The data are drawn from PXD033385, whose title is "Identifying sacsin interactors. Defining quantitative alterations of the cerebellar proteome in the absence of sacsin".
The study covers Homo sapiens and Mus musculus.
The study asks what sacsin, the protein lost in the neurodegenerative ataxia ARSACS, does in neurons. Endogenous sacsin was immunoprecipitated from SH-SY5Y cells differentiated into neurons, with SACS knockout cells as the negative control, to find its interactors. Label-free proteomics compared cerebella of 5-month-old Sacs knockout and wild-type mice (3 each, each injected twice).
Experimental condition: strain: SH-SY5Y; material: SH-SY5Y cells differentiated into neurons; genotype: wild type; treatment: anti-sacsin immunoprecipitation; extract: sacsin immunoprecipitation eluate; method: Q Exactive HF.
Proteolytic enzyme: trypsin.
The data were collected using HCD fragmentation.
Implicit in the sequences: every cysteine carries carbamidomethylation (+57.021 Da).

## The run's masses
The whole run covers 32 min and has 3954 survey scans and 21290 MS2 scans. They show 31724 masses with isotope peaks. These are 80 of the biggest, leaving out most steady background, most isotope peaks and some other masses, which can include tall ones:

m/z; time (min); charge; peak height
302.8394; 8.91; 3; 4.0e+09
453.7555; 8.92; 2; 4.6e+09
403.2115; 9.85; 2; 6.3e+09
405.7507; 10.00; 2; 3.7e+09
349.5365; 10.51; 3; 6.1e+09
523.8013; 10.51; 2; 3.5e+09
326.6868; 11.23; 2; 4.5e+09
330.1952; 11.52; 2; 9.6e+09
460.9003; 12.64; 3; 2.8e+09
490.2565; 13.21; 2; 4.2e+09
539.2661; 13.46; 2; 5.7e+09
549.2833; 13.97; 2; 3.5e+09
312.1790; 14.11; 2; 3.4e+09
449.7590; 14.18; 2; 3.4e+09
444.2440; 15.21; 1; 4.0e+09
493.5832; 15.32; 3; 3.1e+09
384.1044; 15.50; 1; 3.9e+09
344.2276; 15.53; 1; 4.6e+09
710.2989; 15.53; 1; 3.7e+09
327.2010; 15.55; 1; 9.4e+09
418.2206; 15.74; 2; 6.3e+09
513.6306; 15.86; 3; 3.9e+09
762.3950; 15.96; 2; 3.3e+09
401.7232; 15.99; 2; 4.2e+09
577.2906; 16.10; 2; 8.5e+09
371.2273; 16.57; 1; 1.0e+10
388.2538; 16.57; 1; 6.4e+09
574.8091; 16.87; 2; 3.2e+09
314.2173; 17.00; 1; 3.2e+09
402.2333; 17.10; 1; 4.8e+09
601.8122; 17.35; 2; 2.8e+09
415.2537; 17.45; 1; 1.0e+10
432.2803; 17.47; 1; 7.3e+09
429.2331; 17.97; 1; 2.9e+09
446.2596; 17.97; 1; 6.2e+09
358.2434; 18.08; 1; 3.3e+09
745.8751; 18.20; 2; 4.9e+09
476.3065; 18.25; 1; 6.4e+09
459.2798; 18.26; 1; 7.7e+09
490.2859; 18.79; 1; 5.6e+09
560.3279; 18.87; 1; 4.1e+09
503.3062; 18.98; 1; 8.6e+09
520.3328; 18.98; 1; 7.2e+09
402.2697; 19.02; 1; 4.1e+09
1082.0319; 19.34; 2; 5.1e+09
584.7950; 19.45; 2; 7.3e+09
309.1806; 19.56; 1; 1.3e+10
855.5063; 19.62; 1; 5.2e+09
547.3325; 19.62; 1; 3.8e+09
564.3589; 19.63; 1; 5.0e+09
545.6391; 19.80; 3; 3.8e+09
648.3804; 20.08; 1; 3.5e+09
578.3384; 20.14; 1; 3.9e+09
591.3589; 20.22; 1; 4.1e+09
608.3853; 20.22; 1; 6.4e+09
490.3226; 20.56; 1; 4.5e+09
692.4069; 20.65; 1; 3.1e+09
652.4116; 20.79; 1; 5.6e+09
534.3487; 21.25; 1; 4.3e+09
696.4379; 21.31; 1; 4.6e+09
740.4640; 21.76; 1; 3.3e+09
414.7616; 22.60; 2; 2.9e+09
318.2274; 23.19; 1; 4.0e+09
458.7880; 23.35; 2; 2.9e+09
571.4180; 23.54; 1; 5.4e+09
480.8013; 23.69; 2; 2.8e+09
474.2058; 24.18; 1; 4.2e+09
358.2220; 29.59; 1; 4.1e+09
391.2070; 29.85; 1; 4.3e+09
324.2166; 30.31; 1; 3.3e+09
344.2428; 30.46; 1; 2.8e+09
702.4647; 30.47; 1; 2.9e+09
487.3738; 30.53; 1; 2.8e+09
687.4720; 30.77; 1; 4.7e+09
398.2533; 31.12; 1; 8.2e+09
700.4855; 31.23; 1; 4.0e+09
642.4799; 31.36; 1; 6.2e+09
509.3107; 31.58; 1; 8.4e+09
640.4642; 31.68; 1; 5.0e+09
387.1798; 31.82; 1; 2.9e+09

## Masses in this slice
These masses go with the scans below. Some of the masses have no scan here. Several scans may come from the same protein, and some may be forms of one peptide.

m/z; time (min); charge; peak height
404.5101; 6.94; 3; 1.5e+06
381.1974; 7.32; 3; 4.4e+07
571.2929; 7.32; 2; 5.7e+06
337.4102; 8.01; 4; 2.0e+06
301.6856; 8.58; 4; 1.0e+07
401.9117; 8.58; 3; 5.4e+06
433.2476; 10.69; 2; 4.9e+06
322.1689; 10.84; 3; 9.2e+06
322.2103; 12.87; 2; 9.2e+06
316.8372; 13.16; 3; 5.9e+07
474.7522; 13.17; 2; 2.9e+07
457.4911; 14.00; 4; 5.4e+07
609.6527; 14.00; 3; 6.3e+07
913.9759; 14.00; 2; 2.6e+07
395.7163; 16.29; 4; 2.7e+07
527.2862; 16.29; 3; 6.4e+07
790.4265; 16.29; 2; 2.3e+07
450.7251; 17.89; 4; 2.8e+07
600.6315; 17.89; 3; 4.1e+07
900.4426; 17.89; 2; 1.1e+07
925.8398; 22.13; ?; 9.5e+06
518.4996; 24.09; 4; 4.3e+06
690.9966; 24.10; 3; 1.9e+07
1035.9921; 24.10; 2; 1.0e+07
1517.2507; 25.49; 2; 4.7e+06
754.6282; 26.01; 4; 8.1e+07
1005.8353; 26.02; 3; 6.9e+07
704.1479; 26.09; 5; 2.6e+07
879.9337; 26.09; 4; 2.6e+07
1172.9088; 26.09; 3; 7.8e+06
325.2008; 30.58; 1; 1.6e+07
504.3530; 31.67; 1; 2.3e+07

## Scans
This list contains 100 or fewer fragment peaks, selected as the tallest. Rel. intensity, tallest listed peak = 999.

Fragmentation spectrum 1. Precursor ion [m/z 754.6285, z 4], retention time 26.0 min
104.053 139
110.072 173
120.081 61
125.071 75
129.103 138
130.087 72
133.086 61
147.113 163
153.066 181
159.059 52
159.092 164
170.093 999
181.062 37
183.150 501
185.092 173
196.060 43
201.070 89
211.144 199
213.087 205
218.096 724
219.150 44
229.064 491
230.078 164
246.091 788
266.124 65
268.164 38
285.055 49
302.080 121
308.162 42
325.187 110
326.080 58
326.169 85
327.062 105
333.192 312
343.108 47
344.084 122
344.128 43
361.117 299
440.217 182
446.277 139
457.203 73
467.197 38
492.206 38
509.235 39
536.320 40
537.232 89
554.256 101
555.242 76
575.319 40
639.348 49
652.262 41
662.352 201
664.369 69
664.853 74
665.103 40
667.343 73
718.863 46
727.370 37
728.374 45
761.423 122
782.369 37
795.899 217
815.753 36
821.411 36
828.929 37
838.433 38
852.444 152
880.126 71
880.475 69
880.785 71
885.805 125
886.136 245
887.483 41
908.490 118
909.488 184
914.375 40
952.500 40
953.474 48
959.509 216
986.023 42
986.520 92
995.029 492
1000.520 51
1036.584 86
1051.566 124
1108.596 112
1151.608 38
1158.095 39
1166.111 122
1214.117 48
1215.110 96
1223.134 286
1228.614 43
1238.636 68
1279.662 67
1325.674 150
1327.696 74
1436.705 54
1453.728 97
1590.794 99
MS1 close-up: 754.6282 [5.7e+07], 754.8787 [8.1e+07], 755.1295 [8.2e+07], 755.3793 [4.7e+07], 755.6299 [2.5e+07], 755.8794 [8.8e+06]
Annotation:
- y1, 147.113
- y2, 333.192
- y3, 446.277
- y4, 575.319
- y5, 662.352
- y6, 761.423
- y7, 908.490
- y8, 1036.584
- y9, 1151.608
- y10, 1238.636
- y11, 1325.674
- y12, 1453.728
- y12++, 727.370
- y13, 1590.794
- y13++, 795.899
- y14++, 852.444
- y16++, 959.509
- y17++, 995.029
- y18++, 1051.566
- y19++, 1108.596
- y20++, 1166.111
- y21++, 1223.134
- y21+++, 815.753
- y22++, 1279.662
- y23+++, 885.805
- b2, 246.091
- b3, 361.117
- b8, 914.375
- y1-H2O, 129.103
- y1-NH3, 130.087
- y12-NH3, 1436.705
- y12-NH3++, 718.863
- y17-H2O++, 986.023
- y17-NH3++, 986.520
- y21-H2O++, 1214.117
- b2-NH3, 229.064
- b3-H2O, 343.108
- a2, 218.096
- internal PL-CO, 183.150
- internal DP-CO, 185.092
- internal PL, 211.144
- internal DP, 213.087
- internal ND, 230.078
- internal HQ, 266.124
- internal PLN, 325.187
- internal DPL, 326.169
- internal MDP, 344.128
- internal DPLN, 440.217
- internal LNDN, 457.203
- internal PLNDN, 554.256
- internal PLNDNI, 667.343
- immonium M, 104.053
- immonium H, 110.072
- immonium F, 120.081
- immonium W, 159.092
- y23+++ isotope, 886.136
Peptide candidates:
* NMDPLNDNIATLLHQSSDKFVSELWK (99%)
Source protein: Myosin-9 (MYH9, P35579)

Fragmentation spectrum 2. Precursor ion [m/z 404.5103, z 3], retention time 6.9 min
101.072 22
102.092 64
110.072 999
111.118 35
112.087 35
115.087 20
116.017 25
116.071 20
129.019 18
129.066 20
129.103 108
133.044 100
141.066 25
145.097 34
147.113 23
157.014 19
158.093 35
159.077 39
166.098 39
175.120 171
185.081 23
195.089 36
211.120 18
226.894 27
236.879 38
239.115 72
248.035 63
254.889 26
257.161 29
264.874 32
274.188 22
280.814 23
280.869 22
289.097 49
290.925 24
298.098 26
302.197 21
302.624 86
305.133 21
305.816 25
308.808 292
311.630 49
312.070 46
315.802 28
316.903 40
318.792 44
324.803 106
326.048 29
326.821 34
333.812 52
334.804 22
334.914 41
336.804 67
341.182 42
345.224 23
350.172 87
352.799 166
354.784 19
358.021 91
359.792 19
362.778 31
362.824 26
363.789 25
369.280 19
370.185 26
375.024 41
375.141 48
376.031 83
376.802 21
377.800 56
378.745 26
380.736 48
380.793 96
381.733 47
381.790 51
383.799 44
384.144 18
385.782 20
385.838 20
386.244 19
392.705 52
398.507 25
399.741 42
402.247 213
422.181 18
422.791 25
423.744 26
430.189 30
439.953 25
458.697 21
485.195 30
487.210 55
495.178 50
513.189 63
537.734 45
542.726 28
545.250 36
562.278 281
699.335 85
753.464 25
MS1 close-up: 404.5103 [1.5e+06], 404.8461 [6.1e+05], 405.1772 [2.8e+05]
Annotation:
- y1, 175.120
- y2, 274.188
- y3, 345.224
- y4, 402.247
- y5, 562.278
- y6, 699.335
- y6++, 350.172
- y7++, 430.189
- y8++, 458.697
- y9++, 487.210
- y10++, 537.734
- b2, 239.115
- b5, 513.189
- y1-NH3, 158.093
- y2-NH3, 257.161
- y5-NH3, 545.250
- b5-H2O, 495.178
- a2, 211.120
- a5, 485.195
- precursor-H2O+++, 398.507
- internal GA-CO, 101.072
- internal GA, 129.066
- internal TG-H2O, 141.066
- internal TG, 159.077
- internal CGA, 289.097
- internal CH, 298.098
- immonium H, 110.072
- immonium R-NH3, 112.087
- immonium C(cam), 133.044
Peptide candidates:
* HTGGCHCGAVR (99%)
Source protein: Centromere protein V (CENPV, Q7Z7K6) (or a close relative)

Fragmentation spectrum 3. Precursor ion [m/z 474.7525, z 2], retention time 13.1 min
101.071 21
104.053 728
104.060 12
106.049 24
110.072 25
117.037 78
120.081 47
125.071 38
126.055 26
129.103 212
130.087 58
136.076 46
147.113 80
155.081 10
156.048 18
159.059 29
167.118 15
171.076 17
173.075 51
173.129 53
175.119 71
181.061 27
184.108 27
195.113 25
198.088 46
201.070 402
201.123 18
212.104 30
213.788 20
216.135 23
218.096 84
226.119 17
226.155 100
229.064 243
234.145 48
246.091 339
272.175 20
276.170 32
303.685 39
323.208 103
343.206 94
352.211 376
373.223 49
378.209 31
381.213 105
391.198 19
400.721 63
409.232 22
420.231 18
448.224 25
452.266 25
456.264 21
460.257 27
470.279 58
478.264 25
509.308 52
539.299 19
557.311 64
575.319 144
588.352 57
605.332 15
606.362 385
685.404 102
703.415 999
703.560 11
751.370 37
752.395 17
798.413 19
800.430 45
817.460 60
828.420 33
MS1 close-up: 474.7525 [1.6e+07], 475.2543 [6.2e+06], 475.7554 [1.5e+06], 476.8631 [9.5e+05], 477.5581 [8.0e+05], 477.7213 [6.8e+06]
Annotation:
- y1, 147.113
- y2, 234.145
- y3, 381.213
- y4, 509.308
- y5, 606.362
- y5++, 303.685
- y6, 703.415
- y6++, 352.211
- y7, 817.460
- y7++, 409.232
- b2, 246.091
- y1-H2O, 129.103
- y1-NH3, 130.087
- y2-H2O, 216.135
- y5-H2O, 588.352
- y6-H2O, 685.404
- y6-H2O++, 343.206
- y7-NH3, 800.430
- y7-NH3++, 400.721
- b2-NH3, 229.064
- a2, 218.096
- internal PP-CO, 167.118
- internal NP-CO, 184.108
- internal PP, 195.113
- internal NP, 212.104
- internal PK, 226.155
- internal KF, 276.170
- internal PPK, 323.208
- internal PKF, 373.223
- internal PKFS, 460.257
- internal PPKF, 470.279
- internal PPKFS, 557.311
- immonium M, 104.053
- immonium F, 120.081
Peptide candidates:
* MNPPKFSK (99%)
Source protein: Myosin-9 (MYH9, P35579) (or a close relative)

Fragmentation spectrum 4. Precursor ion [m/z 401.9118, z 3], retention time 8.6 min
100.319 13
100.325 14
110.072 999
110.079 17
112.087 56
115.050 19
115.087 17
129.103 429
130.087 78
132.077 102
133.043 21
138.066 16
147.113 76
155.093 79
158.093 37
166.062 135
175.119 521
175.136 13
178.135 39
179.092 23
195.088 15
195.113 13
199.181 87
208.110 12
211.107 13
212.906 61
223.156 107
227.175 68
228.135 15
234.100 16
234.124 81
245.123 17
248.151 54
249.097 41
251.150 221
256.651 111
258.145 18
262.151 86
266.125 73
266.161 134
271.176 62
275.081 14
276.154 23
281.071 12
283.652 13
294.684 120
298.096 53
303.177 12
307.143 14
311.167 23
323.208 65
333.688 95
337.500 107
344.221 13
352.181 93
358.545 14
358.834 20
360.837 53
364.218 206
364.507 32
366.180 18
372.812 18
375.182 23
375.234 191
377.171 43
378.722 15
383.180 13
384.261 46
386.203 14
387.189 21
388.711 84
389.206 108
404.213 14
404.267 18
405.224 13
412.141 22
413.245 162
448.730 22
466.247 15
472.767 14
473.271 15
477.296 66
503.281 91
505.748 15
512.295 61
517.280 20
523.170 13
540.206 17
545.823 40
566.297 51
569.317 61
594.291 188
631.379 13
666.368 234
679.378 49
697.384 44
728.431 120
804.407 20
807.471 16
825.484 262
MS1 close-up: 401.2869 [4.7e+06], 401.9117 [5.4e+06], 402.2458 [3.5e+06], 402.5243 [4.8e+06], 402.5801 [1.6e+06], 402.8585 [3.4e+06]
Annotation:
- y1, 147.113
- y2, 276.154
- y3, 404.213
- y4, 503.281
- y5, 631.379
- y6, 728.431
- y7, 825.484
- y7++, 413.245
- y8++, 477.296
- y9++, 545.823
- y9+++, 364.218
- b2, 251.150
- y1-H2O, 129.103
- y1-NH3, 130.087
- y2-H2O, 258.145
- y3-H2O, 386.203
- y3-NH3, 387.189
- y7-H2O, 807.471
- a2, 223.156
- internal KPP, 323.208
- internal PPKVQE, 679.378
- immonium H, 110.072
Peptide candidates:
* LHKPPKVQEK (99%)
Source protein: Alpha-actinin-1 (ACTN1, P12814)

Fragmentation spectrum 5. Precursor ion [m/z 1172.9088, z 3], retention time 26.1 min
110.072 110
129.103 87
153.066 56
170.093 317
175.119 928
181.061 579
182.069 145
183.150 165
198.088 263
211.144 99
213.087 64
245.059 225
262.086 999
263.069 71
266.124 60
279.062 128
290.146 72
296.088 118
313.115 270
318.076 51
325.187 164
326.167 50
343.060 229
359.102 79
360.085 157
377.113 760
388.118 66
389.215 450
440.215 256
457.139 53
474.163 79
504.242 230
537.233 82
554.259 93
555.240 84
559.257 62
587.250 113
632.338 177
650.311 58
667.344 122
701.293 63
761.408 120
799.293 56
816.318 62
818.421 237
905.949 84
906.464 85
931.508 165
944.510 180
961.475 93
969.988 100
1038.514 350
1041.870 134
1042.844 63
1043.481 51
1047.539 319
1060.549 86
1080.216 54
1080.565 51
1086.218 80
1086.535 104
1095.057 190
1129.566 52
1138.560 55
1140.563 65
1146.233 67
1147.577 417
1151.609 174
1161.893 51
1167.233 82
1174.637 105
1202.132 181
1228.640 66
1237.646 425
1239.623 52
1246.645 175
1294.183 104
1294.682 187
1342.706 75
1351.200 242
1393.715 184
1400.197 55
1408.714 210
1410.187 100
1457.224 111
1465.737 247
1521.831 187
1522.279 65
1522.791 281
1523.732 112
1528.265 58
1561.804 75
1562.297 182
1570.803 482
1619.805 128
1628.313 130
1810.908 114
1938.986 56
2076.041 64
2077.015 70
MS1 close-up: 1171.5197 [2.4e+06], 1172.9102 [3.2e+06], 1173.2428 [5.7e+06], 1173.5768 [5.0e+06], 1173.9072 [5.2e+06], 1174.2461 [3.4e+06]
Annotation:
- y1, 175.119
- y2, 290.146
- y3, 389.215
- y4, 504.242
- y5, 632.338
- y6, 818.421
- y7, 931.508
- y8, 1060.549
- y9, 1147.577
- y10, 1246.645
- y11, 1393.715
- y12++, 761.408
- y15, 1810.908
- y15++, 905.949
- y16++, 969.988
- y17, 2076.041
- y17++, 1038.514
- y18++, 1095.057
- y19++, 1151.609
- y20++, 1202.132
- y21++, 1237.646
- y22++, 1294.183
- y23++, 1351.200
- y24++, 1408.714
- y25++, 1465.737
- y26++, 1522.279
- y27++, 1570.803
- y27+++, 1047.539
- y28++, 1628.313
- b2, 262.086
- b3, 377.113
- b4, 474.163
- b5, 587.250
- b6, 701.293
- b7, 816.318
- y9-H2O, 1129.566
- y10-H2O, 1228.640
- y13-NH3, 1619.805
- y16-NH3++, 961.475
- y18-NH3++, 1086.535
- y23-NH3++, 1342.706
- y24-NH3++, 1400.197
- y25-NH3++, 1457.224
- y27-H2O++, 1561.804
- y27-NH3++, 1562.297
- b2-CH4SO, 198.088
- b2-NH3, 245.059
- b3-CH4SO, 313.115
- b3-H2O, 359.102
- b3-NH3, 360.085
- b4-NH3, 457.139
- b7-NH3, 799.293
- a5, 559.257
- precursor-NH3+++, 1167.233
- internal PL-CO, 183.150
- internal PL, 211.144
- internal DP, 213.087
- internal M(+15.99)D, 263.069
- internal HQ, 266.124
- internal PLN, 325.187
- internal DPLN, 440.215
- internal PLNDN, 554.259
- internal PLNDNI, 667.344
- immonium H, 110.072
- y22++ isotope, 1294.682
Peptide candidates:
* NM(+15.99)DPLNDNIATLLHQSSDKFVSELWKDVDR (99%)
Source protein: Myosin-9 (MYH9, P35579)

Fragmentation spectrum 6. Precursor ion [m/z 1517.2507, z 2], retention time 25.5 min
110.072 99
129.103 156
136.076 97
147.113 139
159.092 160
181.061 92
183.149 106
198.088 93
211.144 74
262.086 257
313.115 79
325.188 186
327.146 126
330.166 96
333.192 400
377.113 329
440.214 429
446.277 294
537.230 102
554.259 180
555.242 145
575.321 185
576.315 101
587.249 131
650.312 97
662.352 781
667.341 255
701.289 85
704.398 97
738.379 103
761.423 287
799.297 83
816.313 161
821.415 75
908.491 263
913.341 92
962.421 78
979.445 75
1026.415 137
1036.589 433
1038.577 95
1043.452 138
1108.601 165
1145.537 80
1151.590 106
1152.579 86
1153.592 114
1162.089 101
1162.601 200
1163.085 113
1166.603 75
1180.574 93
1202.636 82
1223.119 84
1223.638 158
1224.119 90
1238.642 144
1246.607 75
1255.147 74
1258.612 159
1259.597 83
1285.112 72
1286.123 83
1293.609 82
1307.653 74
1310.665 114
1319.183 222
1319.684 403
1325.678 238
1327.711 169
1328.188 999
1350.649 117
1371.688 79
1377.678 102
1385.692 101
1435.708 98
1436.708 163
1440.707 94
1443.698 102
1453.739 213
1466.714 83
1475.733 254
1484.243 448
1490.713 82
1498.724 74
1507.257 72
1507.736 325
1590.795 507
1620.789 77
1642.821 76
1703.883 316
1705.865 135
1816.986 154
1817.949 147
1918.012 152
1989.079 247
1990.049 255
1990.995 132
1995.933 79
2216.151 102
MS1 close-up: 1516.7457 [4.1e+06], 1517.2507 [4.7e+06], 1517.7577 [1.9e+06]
Annotation:
- y1, 147.113
- y2, 333.192
- y3, 446.277
- y4, 575.321
- y5, 662.352
- y6, 761.423
- y7, 908.491
- y8, 1036.589
- y10, 1238.642
- y11, 1325.678
- y12, 1453.739
- y13, 1590.795
- y14, 1703.883
- y15, 1816.986
- y16, 1918.012
- y17, 1989.079
- y19, 2216.151
- y19++, 1108.601
- y21++, 1223.119
- y23++, 1328.188
- y24++, 1385.692
- b2, 262.086
- b3, 377.113
- b5, 587.249
- b6, 701.289
- b7, 816.313
- b9, 1043.452
- b18, 1995.933
- b23++, 1293.609
- y1-H2O, 129.103
- y11-H2O, 1307.653
- y12-H2O, 1435.708
- y12-NH3, 1436.708
- y23-H2O++, 1319.183
- y23-NH3++, 1319.684
- b2-CH4SO, 198.088
- b3-CH4SO, 313.115
- b7-NH3, 799.297
- b8-NH3, 913.341
- b9-CH4SO, 979.445
- b9-NH3, 1026.415
- b15-CH4SO, 1642.821
- b23-NH3++, 1285.112
- precursor-CH4SO++, 1484.243
- precursor-H2O++, 1507.257
- precursor-NH3++, 1507.736
- internal PL-CO, 183.149
- internal PL, 211.144
- internal PLN, 325.188
- internal SEL, 330.166
- internal DPLN, 440.214
- internal PLNDN, 554.259
- internal PLNDNI, 667.341
- immonium H, 110.072
- immonium W, 159.092
Peptide candidates:
* NM(+15.99)DPLNDNIATLLHQSSDKFVSELWK selected as M+2 (99%)
Source protein: Myosin-9 (MYH9, P35579)

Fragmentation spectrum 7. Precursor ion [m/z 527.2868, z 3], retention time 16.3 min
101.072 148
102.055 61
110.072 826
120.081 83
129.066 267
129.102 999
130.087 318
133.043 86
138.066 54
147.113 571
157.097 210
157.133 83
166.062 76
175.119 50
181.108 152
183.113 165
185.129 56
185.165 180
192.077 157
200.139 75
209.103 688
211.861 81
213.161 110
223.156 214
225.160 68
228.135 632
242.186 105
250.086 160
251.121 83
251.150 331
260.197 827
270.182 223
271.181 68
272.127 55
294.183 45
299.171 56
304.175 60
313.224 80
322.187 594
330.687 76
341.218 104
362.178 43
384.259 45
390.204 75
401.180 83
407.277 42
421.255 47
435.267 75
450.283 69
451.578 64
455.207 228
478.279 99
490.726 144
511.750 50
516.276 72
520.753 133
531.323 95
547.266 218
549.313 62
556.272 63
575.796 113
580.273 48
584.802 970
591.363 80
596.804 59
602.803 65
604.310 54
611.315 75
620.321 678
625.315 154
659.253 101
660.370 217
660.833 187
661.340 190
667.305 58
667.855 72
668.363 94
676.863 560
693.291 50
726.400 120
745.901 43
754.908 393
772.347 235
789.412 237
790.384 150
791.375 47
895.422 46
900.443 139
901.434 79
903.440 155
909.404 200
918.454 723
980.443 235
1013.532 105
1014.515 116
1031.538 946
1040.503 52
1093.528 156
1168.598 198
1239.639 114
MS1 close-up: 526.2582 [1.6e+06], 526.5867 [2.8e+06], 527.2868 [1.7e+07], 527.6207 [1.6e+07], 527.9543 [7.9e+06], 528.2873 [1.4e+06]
Annotation:
- y1, 147.113
- y2, 260.197
- y4, 531.323
- y5, 660.370
- y5++, 330.687
- y6, 789.412
- y7, 918.454
- y8, 1031.538
- y8++, 516.276
- y9, 1168.598
- y9++, 584.802
- y10, 1239.639
- y10++, 620.321
- y11++, 676.863
- y11+++, 451.578
- y12++, 726.400
- y13++, 754.908
- b2, 129.066
- b3, 228.135
- b4, 341.218
- b6, 549.313
- b12++, 660.833
- y1-H2O, 129.102
- y1-NH3, 130.087
- y2-H2O, 242.186
- y7-H2O, 900.443
- y7-NH3, 901.434
- y8-H2O, 1013.532
- y8-NH3, 1014.515
- y9-H2O++, 575.796
- y10-H2O++, 611.315
- y11-H2O++, 667.855
- y13-H2O++, 745.901
- a2, 101.072
- a3, 200.139
- a4, 313.224
- internal GV, 157.097
- internal LA-CO, 157.133
- internal AH-CO, 181.108
- internal LA, 185.129
- internal VL-CO, 185.165
- internal AH, 209.103
- internal VL, 213.161
- internal HL-CO, 223.156
- internal HL, 251.150
- internal GVL, 270.182
- internal LAH, 322.187
- internal ERD, 401.180
- internal VLAH, 421.255
- immonium E, 102.055
- immonium H, 110.072
- b12++ isotope, 661.340
Peptide candidates:
* AGVLAHLEEERDLK (99%)
Source protein: Myosin-9 (MYH9, P35579) (or a close relative)

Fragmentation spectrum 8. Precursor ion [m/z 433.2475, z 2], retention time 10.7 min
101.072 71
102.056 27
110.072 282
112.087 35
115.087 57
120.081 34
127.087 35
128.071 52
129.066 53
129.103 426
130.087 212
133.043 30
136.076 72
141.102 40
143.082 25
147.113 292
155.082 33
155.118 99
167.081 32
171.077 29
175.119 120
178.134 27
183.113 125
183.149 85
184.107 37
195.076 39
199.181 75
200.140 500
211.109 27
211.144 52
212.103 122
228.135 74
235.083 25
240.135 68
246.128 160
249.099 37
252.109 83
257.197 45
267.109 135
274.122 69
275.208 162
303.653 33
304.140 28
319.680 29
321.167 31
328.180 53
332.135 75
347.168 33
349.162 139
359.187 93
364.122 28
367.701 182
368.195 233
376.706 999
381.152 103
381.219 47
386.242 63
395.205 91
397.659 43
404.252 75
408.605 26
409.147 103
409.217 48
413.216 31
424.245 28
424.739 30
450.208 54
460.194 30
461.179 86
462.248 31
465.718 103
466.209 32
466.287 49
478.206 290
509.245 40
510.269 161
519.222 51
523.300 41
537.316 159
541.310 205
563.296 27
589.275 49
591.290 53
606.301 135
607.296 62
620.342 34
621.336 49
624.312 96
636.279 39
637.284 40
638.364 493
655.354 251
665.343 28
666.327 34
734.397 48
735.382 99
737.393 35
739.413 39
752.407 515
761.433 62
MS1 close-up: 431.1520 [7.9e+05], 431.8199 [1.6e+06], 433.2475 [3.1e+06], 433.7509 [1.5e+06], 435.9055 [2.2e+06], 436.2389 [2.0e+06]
Annotation:
- y1, 147.113
- y2, 275.208
- y3, 404.252
- y4, 541.310
- y5, 655.354
- y5++, 328.180
- y6, 752.407
- y6++, 376.706
- b2, 211.144
- b4, 462.248
- b5, 591.290
- y1-H2O, 129.103
- y1-NH3, 130.087
- y2-H2O, 257.197
- y3-H2O, 386.242
- y4-H2O, 523.300
- y6-H2O, 734.397
- y6-NH3, 735.382
- y6-H2O++, 367.701
- y6-NH3++, 368.195
- a2, 183.149
- a5, 563.296
- precursor-H2O++, 424.245
- precursor-NH3++, 424.739
- internal PNH, 349.162
- internal NHE, 381.152
- internal HEK, 395.205
- internal PNHE, 478.206
- internal NHEK, 509.245
- internal PNHEK, 606.301
- immonium E, 102.056
- immonium H, 110.072
Peptide candidates:
* IPNHEKK (99%)
Source protein: Myosin-9 (MYH9, P35579)

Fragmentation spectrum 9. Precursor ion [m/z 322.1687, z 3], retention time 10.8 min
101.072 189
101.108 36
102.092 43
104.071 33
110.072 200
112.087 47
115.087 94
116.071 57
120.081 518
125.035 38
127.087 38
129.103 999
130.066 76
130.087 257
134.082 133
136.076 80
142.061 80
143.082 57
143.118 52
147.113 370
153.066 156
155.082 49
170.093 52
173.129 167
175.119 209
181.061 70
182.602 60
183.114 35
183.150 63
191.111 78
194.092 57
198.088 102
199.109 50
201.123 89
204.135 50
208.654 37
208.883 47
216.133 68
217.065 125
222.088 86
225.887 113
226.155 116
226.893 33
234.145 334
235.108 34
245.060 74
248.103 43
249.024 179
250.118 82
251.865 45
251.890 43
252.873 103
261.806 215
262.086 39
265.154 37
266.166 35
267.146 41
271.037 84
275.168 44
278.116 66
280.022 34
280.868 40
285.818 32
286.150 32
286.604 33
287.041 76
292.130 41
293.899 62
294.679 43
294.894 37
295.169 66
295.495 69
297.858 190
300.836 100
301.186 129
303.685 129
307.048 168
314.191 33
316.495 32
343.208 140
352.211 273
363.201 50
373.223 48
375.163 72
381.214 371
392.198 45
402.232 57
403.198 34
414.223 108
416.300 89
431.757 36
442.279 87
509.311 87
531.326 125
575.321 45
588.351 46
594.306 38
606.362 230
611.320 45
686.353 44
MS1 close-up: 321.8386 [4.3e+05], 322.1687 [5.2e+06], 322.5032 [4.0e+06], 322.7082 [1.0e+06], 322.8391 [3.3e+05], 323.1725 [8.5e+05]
Relative to scan 3, this peptide measures about 15.99 Da heavier. Shared peaks include that scan's y1, y2, y3, y4, y5, y5++ and y6++. Shifted by that mass: scan 3's b2 to 262.086.
Annotation:
- y1, 147.113
- y2, 234.145
- y3, 381.214
- y3++, 191.111
- y4, 509.311
- y5, 606.362
- y5++, 303.685
- y6++, 352.211
- b2, 262.086
- y1-H2O, 129.103
- y1-NH3, 130.087
- y2-H2O, 216.133
- y3-H2O, 363.201
- y5-H2O, 588.351
- y5-H2O++, 294.679
- y5-NH3++, 295.169
- y6-H2O++, 343.208
- b2-CH4SO, 198.088
- b2-NH3, 245.060
- precursor-CH4SO+++, 300.836
- precursor-NH3+++, 316.495
- internal PKF, 373.223
- immonium K, 101.108
- immonium F, 120.081
Peptide candidates:
* M(+15.99)NPPKFSK (99%)
Source protein: Myosin-9 (MYH9, P35579) (or a close relative)

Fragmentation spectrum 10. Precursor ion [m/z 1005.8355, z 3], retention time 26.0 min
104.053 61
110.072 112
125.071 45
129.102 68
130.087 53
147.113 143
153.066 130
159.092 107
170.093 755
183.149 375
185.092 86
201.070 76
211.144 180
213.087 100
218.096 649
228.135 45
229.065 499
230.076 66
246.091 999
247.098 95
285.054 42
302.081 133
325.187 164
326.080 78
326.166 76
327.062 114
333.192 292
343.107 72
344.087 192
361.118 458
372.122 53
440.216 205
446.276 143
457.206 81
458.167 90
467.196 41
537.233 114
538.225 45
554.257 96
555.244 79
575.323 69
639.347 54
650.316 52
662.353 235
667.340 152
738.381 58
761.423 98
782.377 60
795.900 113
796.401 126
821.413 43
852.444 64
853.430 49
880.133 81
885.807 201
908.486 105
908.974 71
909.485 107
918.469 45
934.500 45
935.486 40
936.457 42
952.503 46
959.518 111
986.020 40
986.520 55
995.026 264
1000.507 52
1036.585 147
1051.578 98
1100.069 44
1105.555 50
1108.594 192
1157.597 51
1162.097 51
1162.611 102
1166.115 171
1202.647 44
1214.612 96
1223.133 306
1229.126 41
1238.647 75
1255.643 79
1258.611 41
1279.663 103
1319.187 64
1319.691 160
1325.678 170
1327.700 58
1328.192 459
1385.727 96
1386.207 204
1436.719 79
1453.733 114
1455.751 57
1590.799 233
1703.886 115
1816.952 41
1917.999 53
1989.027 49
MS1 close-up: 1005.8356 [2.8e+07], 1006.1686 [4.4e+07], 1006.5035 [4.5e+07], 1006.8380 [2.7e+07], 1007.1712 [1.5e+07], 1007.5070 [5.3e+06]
Same neutral mass as scan 1, at another charge and at about the same time. The peaks in common include that scan's y14++, y16++, y17++, y18++, y19++, y20++, y21++ and y22++.
Annotation:
- y1, 147.113
- y2, 333.192
- y3, 446.276
- y4, 575.323
- y5, 662.353
- y6, 761.423
- y7, 908.486
- y8, 1036.585
- y10, 1238.647
- y11, 1325.678
- y12, 1453.733
- y13, 1590.799
- y13++, 795.900
- y14, 1703.886
- y14++, 852.444
- y15, 1816.952
- y15++, 908.974
- y16, 1917.999
- y16++, 959.518
- y17, 1989.027
- y17++, 995.026
- y18++, 1051.578
- y19++, 1108.594
- y20++, 1166.115
- y21++, 1223.133
- y22++, 1279.663
- y23++, 1328.192
- y24++, 1385.727
- b2, 246.091
- b3, 361.118
- b4, 458.167
- y1-H2O, 129.102
- y1-NH3, 130.087
- y12-NH3, 1436.719
- y17-H2O++, 986.020
- y17-NH3++, 986.520
- y19-NH3++, 1100.069
- y20-NH3++, 1157.597
- y21-NH3++, 1214.612
- y23-H2O++, 1319.187
- y23-NH3++, 1319.691
- b2-NH3, 229.065
- b3-H2O, 343.107
- b3-NH3, 344.087
- a2, 218.096
- internal PL-CO, 183.149
- internal DP-CO, 185.092
- internal PL, 211.144
- internal DP, 213.087
- internal LN, 228.135
- internal ND, 230.076
- internal PLN, 325.187
- internal DPLN, 440.216
- internal LNDN, 457.206
- internal PLNDN, 554.257
- internal PLNDNI, 667.340
- immonium M, 104.053
- immonium H, 110.072
- immonium W, 159.092
- y13++ isotope, 796.401
- y7 isotope, 909.485
Peptide candidates:
* NMDPLNDNIATLLHQSSDKFVSELWK (99%)
Source protein: Myosin-9 (MYH9, P35579)

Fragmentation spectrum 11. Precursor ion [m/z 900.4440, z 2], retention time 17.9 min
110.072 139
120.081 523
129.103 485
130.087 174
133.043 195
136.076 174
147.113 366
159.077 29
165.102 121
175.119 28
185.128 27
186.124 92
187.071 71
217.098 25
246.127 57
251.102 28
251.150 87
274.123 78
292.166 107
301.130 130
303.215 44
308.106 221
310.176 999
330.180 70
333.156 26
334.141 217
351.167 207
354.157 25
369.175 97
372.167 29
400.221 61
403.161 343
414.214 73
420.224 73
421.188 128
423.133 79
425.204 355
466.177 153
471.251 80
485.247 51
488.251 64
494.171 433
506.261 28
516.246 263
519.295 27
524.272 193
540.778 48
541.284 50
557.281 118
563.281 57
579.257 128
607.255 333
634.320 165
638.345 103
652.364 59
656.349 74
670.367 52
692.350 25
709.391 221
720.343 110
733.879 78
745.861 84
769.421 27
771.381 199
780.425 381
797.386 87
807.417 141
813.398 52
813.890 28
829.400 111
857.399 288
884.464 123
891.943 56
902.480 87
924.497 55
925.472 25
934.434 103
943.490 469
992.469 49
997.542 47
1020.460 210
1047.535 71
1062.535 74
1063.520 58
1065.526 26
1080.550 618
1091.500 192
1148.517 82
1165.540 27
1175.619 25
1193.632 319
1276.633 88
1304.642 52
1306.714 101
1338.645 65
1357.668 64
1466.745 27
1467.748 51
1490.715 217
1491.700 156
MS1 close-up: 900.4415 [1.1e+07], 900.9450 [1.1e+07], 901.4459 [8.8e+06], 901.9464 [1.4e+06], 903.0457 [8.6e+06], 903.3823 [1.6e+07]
Annotation:
- y1, 147.113
- y2, 310.176
- y3, 425.204
- y4, 524.272
- y5, 652.364
- y6, 709.391
- y7, 780.425
- y8, 943.490
- y9, 1080.550
- y9++, 540.778
- y10, 1193.632
- y11, 1306.714
- y12, 1466.745
- y12++, 733.879
- y13++, 807.417
- b2, 187.071
- b3, 334.141
- b4, 494.171
- b5, 607.255
- b6, 720.343
- b7, 857.399
- b8, 1020.460
- b9, 1091.500
- b10, 1148.517
- b13, 1490.715
- b13++, 745.861
- y1-H2O, 129.103
- y1-NH3, 130.087
- y2-H2O, 292.166
- y4-H2O, 506.261
- y8-H2O, 925.472
- y9-H2O, 1062.535
- y9-NH3, 1063.520
- y10-H2O, 1175.619
- b12-H2O, 1357.668
- a2, 159.077
- a4, 466.177
- a5, 579.257
- a6, 692.350
- a7, 829.400
- a8, 992.469
- internal GK, 186.124
- internal CI-CO, 246.127
- internal IH, 251.150
- internal CI, 274.123
- internal HY, 301.130
- internal FC, 308.106
- internal HYA, 372.167
- internal GKVD, 400.221
- internal IHY, 414.214
- internal YAGK, 420.224
- internal FCI, 421.188
- internal DFC, 423.133
- immonium H, 110.072
- immonium F, 120.081
- immonium C(cam), 133.043
- immonium Y, 136.076
- y9++ isotope, 541.284
Peptide candidates:
* ADFCIIHYAGKVDYK (99%)
Source protein: Myosin-9 (MYH9, P35579) (or a close relative)

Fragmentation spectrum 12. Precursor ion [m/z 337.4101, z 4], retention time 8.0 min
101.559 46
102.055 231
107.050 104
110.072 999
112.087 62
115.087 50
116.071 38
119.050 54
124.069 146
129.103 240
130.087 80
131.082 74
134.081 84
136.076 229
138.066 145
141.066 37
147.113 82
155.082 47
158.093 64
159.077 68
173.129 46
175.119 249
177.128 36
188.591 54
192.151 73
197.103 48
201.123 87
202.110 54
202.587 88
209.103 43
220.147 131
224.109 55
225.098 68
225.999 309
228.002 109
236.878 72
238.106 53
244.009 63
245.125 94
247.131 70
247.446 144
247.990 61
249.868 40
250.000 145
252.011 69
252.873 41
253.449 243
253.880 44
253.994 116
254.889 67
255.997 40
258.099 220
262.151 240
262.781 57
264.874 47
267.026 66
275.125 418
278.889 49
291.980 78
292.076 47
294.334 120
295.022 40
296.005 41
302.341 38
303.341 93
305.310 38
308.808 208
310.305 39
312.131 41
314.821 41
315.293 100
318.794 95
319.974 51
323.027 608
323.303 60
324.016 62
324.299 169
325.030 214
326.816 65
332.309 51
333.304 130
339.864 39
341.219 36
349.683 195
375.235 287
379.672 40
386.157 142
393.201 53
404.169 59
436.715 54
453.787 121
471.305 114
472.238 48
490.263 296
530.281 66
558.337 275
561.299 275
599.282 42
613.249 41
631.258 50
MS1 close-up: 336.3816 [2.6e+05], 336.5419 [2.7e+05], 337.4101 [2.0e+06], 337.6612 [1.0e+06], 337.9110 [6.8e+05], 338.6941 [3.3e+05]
Annotation:
- y1, 175.119
- y2, 262.151
- y3, 375.235
- y4, 490.263
- y5, 561.299
- y6++, 349.683
- y7++, 393.201
- y8++, 436.715
- y9++, 472.238
- b2, 275.125
- b2++, 138.066
- b3, 404.169
- b3++, 202.587
- b4++, 238.106
- b7+++, 262.781
- y1-NH3, 158.093
- y2-NH3, 245.125
- b3-H2O, 386.157
- b6-H2O, 631.258
- a2, 247.131
- internal SSH, 312.131
- immonium E, 102.055
- immonium H, 110.072
- immonium R-NH3, 112.087
Peptide candidates:
* HHEASSHADISR (99%)
Source protein: Filaggrin (FLG, P20930), a common contaminant

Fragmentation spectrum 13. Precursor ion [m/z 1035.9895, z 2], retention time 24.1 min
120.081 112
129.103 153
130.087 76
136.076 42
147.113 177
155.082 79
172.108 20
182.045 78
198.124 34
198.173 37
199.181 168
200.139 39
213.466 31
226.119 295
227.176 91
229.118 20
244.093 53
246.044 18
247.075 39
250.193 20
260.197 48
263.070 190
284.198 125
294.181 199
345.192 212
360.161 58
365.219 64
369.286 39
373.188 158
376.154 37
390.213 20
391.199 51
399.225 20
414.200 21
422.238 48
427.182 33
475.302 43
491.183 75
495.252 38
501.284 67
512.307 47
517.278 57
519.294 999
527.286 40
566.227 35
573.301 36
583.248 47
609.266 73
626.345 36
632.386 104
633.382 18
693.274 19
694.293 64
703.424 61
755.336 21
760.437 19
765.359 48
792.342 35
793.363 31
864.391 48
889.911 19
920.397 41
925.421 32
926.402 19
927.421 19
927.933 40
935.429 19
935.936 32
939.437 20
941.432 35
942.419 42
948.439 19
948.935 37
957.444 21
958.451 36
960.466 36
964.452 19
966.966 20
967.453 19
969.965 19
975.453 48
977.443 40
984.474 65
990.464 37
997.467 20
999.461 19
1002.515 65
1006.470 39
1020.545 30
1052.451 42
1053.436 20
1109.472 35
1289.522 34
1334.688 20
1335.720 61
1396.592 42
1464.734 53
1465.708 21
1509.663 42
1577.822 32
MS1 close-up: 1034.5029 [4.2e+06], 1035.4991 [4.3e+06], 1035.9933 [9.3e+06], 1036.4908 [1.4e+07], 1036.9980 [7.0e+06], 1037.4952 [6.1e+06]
Annotation:
- y1, 147.113
- y2, 294.181
- y3, 365.219
- y4, 422.238
- y5, 519.294
- y6, 632.386
- y7, 703.424
- y10, 1020.545
- b2, 227.176
- b3, 284.198
- b6, 693.274
- b7, 792.342
- b9, 920.397
- y1-H2O, 129.103
- y1-NH3, 130.087
- y10-H2O, 1002.515
- a2, 199.181
- internal PGA, 226.119
- internal PGAF, 373.188
- immonium F, 120.081
Peptide candidates:
* IIGLDQVAGMSETALPGAFK with an iron(III) ion in place of three protons (+52.911 Da); the site is not settled (90%)
Source protein: Myosin-9 (MYH9, P35579)

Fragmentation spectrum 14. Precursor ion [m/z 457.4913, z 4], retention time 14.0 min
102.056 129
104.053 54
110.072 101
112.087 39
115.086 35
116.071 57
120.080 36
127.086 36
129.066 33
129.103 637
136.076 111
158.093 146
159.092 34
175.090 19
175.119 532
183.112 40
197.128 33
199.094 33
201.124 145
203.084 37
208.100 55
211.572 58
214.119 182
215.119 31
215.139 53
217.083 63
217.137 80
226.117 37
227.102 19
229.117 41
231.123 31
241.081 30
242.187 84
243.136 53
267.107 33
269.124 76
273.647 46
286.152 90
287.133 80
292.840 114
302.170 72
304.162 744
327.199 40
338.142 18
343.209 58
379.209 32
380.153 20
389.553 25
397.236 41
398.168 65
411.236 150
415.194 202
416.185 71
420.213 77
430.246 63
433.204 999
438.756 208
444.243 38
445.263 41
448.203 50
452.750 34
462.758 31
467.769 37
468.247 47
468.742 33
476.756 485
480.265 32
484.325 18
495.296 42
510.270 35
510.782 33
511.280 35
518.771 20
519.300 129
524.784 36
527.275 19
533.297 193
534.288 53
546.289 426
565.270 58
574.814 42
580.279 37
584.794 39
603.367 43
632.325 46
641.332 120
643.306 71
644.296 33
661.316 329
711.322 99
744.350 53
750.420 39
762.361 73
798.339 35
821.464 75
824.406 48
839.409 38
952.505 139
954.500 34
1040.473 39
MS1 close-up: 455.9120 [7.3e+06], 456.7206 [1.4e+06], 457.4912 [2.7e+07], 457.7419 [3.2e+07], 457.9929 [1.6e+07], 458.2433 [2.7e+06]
Annotation:
- y1, 175.119
- y2, 304.162
- y3, 433.204
- y4, 546.289
- y4++, 273.647
- y5, 661.316
- y6, 762.361
- b2, 242.187
- b4, 484.325
- b6, 750.420
- b7, 821.464
- b7++, 411.236
- b8, 952.505
- b8++, 476.756
- b9++, 533.297
- b10+++, 389.553
- b11++, 641.332
- y1-NH3, 158.093
- y2-H2O, 286.152
- y2-NH3, 287.133
- y3-H2O, 415.194
- y3-H2O++, 208.100
- y5-H2O, 643.306
- y5-NH3, 644.296
- y6-H2O, 744.350
- b5-H2O, 603.367
- b8-NH3++, 468.247
- b9-NH3++, 524.784
- b10-H2O++, 574.814
- b11-H2O++, 632.325
- internal AM-CO, 175.090
- internal IT-H2O, 197.128
- internal DL-CO, 201.124
- internal AM, 203.084
- internal IT, 215.139
- internal TD, 217.083
- internal DL, 229.117
- internal LE, 243.136
- internal HE, 267.107
- immonium E, 102.056
- immonium M, 104.053
- immonium H, 110.072
- immonium R-NH3, 112.087
Peptide candidates:
* LKNKHEAMITDLEER (98%)
Source protein: Myosin-9 (MYH9, P35579)

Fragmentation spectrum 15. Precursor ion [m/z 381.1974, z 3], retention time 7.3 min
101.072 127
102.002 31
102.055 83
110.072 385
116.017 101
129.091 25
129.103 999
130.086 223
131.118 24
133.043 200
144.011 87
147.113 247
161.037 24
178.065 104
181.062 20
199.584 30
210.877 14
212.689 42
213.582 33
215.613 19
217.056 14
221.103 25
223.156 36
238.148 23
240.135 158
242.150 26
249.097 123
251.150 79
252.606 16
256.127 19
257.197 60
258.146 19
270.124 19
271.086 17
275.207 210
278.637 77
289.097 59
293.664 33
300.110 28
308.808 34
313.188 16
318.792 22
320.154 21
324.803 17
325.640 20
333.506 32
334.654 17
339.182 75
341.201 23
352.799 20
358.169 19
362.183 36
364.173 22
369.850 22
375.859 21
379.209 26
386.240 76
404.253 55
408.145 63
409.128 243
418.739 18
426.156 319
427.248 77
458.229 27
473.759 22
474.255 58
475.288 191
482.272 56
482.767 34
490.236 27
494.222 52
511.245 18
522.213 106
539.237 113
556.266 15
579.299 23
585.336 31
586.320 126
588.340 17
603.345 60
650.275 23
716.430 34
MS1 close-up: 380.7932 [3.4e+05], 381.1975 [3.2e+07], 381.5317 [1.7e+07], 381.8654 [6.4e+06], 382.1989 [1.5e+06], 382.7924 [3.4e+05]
Annotation:
- y1, 147.113
- y2, 275.207
- y3, 404.253
- y4, 475.288
- y4++, 238.148
- y5, 603.345
- y6, 716.430
- y7++, 427.248
- b2, 289.097
- b3, 426.156
- b3++, 213.582
- b4, 539.237
- b4++, 270.124
- y1-H2O, 129.103
- y1-NH3, 130.086
- y2-H2O, 257.197
- y3-H2O, 386.240
- y5-H2O, 585.336
- y5-NH3, 586.320
- y5-NH3++, 293.664
- y7-NH3++, 418.739
- y8-H2O++, 482.272
- y8-NH3++, 482.767
- b2-H2O, 271.086
- b3-H2O, 408.145
- b3-NH3, 409.128
- b4-NH3, 522.213
- b5-NH3, 650.275
- b5-NH3++, 325.640
- a1, 133.043
- a4, 511.245
- internal HL-CO, 223.156
- internal EK-H2O, 240.135
- internal LQ, 242.150
- internal HL, 251.150
- internal EK, 258.146
- internal LQA, 313.188
- internal QHL, 379.209
- immonium Q, 101.072
- immonium E, 102.055
- immonium H, 110.072
Peptide candidates:
* CQHLQAEKK (99%)
Source protein: Myosin-9 (MYH9, P35579)

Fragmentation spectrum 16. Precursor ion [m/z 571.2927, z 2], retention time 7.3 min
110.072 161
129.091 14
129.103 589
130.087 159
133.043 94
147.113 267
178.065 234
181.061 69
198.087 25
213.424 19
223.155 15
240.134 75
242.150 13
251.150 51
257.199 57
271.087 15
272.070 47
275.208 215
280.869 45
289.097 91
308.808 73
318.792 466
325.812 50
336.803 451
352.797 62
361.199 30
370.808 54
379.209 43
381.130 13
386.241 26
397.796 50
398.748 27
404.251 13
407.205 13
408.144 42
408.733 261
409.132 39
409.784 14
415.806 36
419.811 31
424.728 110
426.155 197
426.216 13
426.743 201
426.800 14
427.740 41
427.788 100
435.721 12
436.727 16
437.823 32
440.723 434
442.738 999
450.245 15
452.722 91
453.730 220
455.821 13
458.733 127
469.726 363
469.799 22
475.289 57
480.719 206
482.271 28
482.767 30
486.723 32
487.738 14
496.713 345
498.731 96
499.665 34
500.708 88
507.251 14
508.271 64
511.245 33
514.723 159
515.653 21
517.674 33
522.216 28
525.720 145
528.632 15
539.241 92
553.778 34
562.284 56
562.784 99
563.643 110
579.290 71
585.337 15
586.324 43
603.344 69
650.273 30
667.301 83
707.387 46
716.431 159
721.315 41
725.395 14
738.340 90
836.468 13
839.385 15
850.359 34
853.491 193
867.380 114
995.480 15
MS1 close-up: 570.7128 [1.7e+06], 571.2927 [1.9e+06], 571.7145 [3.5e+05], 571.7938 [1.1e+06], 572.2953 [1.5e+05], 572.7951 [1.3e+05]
The same neutral mass as scan 15, at another charge and at about the same time. Shared peaks include scan 15's b3, b4, y1, y2, y3, y4, y5 and y6.
Annotation:
- y1, 147.113
- y2, 275.208
- y3, 404.251
- y4, 475.289
- y5, 603.344
- y6, 716.431
- y7, 853.491
- b2, 289.097
- b3, 426.155
- b4, 539.241
- b5, 667.301
- b6, 738.340
- b7, 867.380
- b8, 995.480
- y1-H2O, 129.103
- y1-NH3, 130.087
- y2-H2O, 257.199
- y3-H2O, 386.241
- y5-H2O, 585.337
- y5-NH3, 586.324
- y7-NH3, 836.468
- y8-H2O++, 482.271
- y8-NH3++, 482.767
- b2-H2O, 271.087
- b2-NH3, 272.070
- b3-H2O, 408.144
- b3-NH3, 409.132
- b4-NH3, 522.216
- b5-NH3, 650.273
- b6-NH3, 721.315
- b7-NH3, 850.359
- a1, 133.043
- a4, 511.245
- a7, 839.385
- precursor-H2O++, 562.284
- precursor-NH3++, 562.784
- internal QHL, 379.209
- internal HLQA, 450.245
- immonium H, 110.072
Peptide candidates:
* CQHLQAEKK (99%)
Source protein: Myosin-9 (MYH9, P35579)

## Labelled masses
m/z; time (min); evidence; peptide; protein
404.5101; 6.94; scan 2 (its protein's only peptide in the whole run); HTGGCHCGAVR; CENPV (or a close relative) (rests on one peptide)
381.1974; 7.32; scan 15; CQHLQAEKK; MYH9
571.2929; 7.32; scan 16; CQHLQAEKK; MYH9
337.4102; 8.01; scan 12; HHEASSHADISR; FLG, a contaminant
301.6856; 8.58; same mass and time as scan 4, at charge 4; LHKPPKVQEK; ACTN1
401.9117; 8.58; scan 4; LHKPPKVQEK; ACTN1
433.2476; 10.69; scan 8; IPNHEKK; MYH9
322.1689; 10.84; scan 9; M(+15.99)NPPKFSK; MYH9 (or a close relative)
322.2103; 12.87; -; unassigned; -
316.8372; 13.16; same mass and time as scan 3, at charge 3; MNPPKFSK; MYH9 (or a close relative)
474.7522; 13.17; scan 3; MNPPKFSK; MYH9 (or a close relative)
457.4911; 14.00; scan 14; LKNKHEAMITDLEER; MYH9
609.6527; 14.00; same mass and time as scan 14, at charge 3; LKNKHEAMITDLEER; MYH9
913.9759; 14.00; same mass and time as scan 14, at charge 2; LKNKHEAMITDLEER; MYH9
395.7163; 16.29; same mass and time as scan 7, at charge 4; AGVLAHLEEERDLK; MYH9 (or a close relative)
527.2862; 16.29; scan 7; AGVLAHLEEERDLK; MYH9 (or a close relative)
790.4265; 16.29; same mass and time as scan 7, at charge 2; AGVLAHLEEERDLK; MYH9 (or a close relative)
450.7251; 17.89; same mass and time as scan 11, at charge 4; ADFCIIHYAGKVDYK; MYH9 (or a close relative)
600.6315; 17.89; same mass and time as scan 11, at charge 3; ADFCIIHYAGKVDYK; MYH9 (or a close relative)
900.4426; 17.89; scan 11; ADFCIIHYAGKVDYK; MYH9 (or a close relative)
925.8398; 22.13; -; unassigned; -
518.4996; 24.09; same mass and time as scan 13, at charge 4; IIGLDQVAGMSETALPGAFK, carrying an iron(III) ion in place of three protons (+52.911 Da) at an undetermined site; MYH9
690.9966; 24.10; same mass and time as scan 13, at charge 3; IIGLDQVAGMSETALPGAFK + an iron(III) ion in place of three protons (+52.911 Da) (site open); MYH9
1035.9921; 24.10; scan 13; IIGLDQVAGMSETALPGAFK with an iron(III) ion in place of three protons (+52.911 Da) (unlocalised); MYH9
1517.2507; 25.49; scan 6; NM(+15.99)DPLNDNIATLLHQSSDKFVSELWK selected as M+2; MYH9
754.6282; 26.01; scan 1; NMDPLNDNIATLLHQSSDKFVSELWK; MYH9
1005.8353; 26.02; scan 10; NMDPLNDNIATLLHQSSDKFVSELWK; MYH9
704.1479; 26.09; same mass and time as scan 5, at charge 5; NM(+15.99)DPLNDNIATLLHQSSDKFVSELWKDVDR; MYH9
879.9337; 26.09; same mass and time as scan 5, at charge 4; NM(+15.99)DPLNDNIATLLHQSSDKFVSELWKDVDR; MYH9
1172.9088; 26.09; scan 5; NM(+15.99)DPLNDNIATLLHQSSDKFVSELWKDVDR; MYH9
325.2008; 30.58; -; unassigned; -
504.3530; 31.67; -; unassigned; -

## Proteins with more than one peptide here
- Scans 1, 3, 5, 6, 7, 8, 9, 10, 11, 13, 14, 15 and 16: 9 peptides of Myosin-9 (MYH9, P35579). These scans cover residues 75-82, 566-580, 588-637, 673-679, 765-778, 931-939 and 1021-1035 of its 1960 residues. 3 of the peptides could also come from a close relative.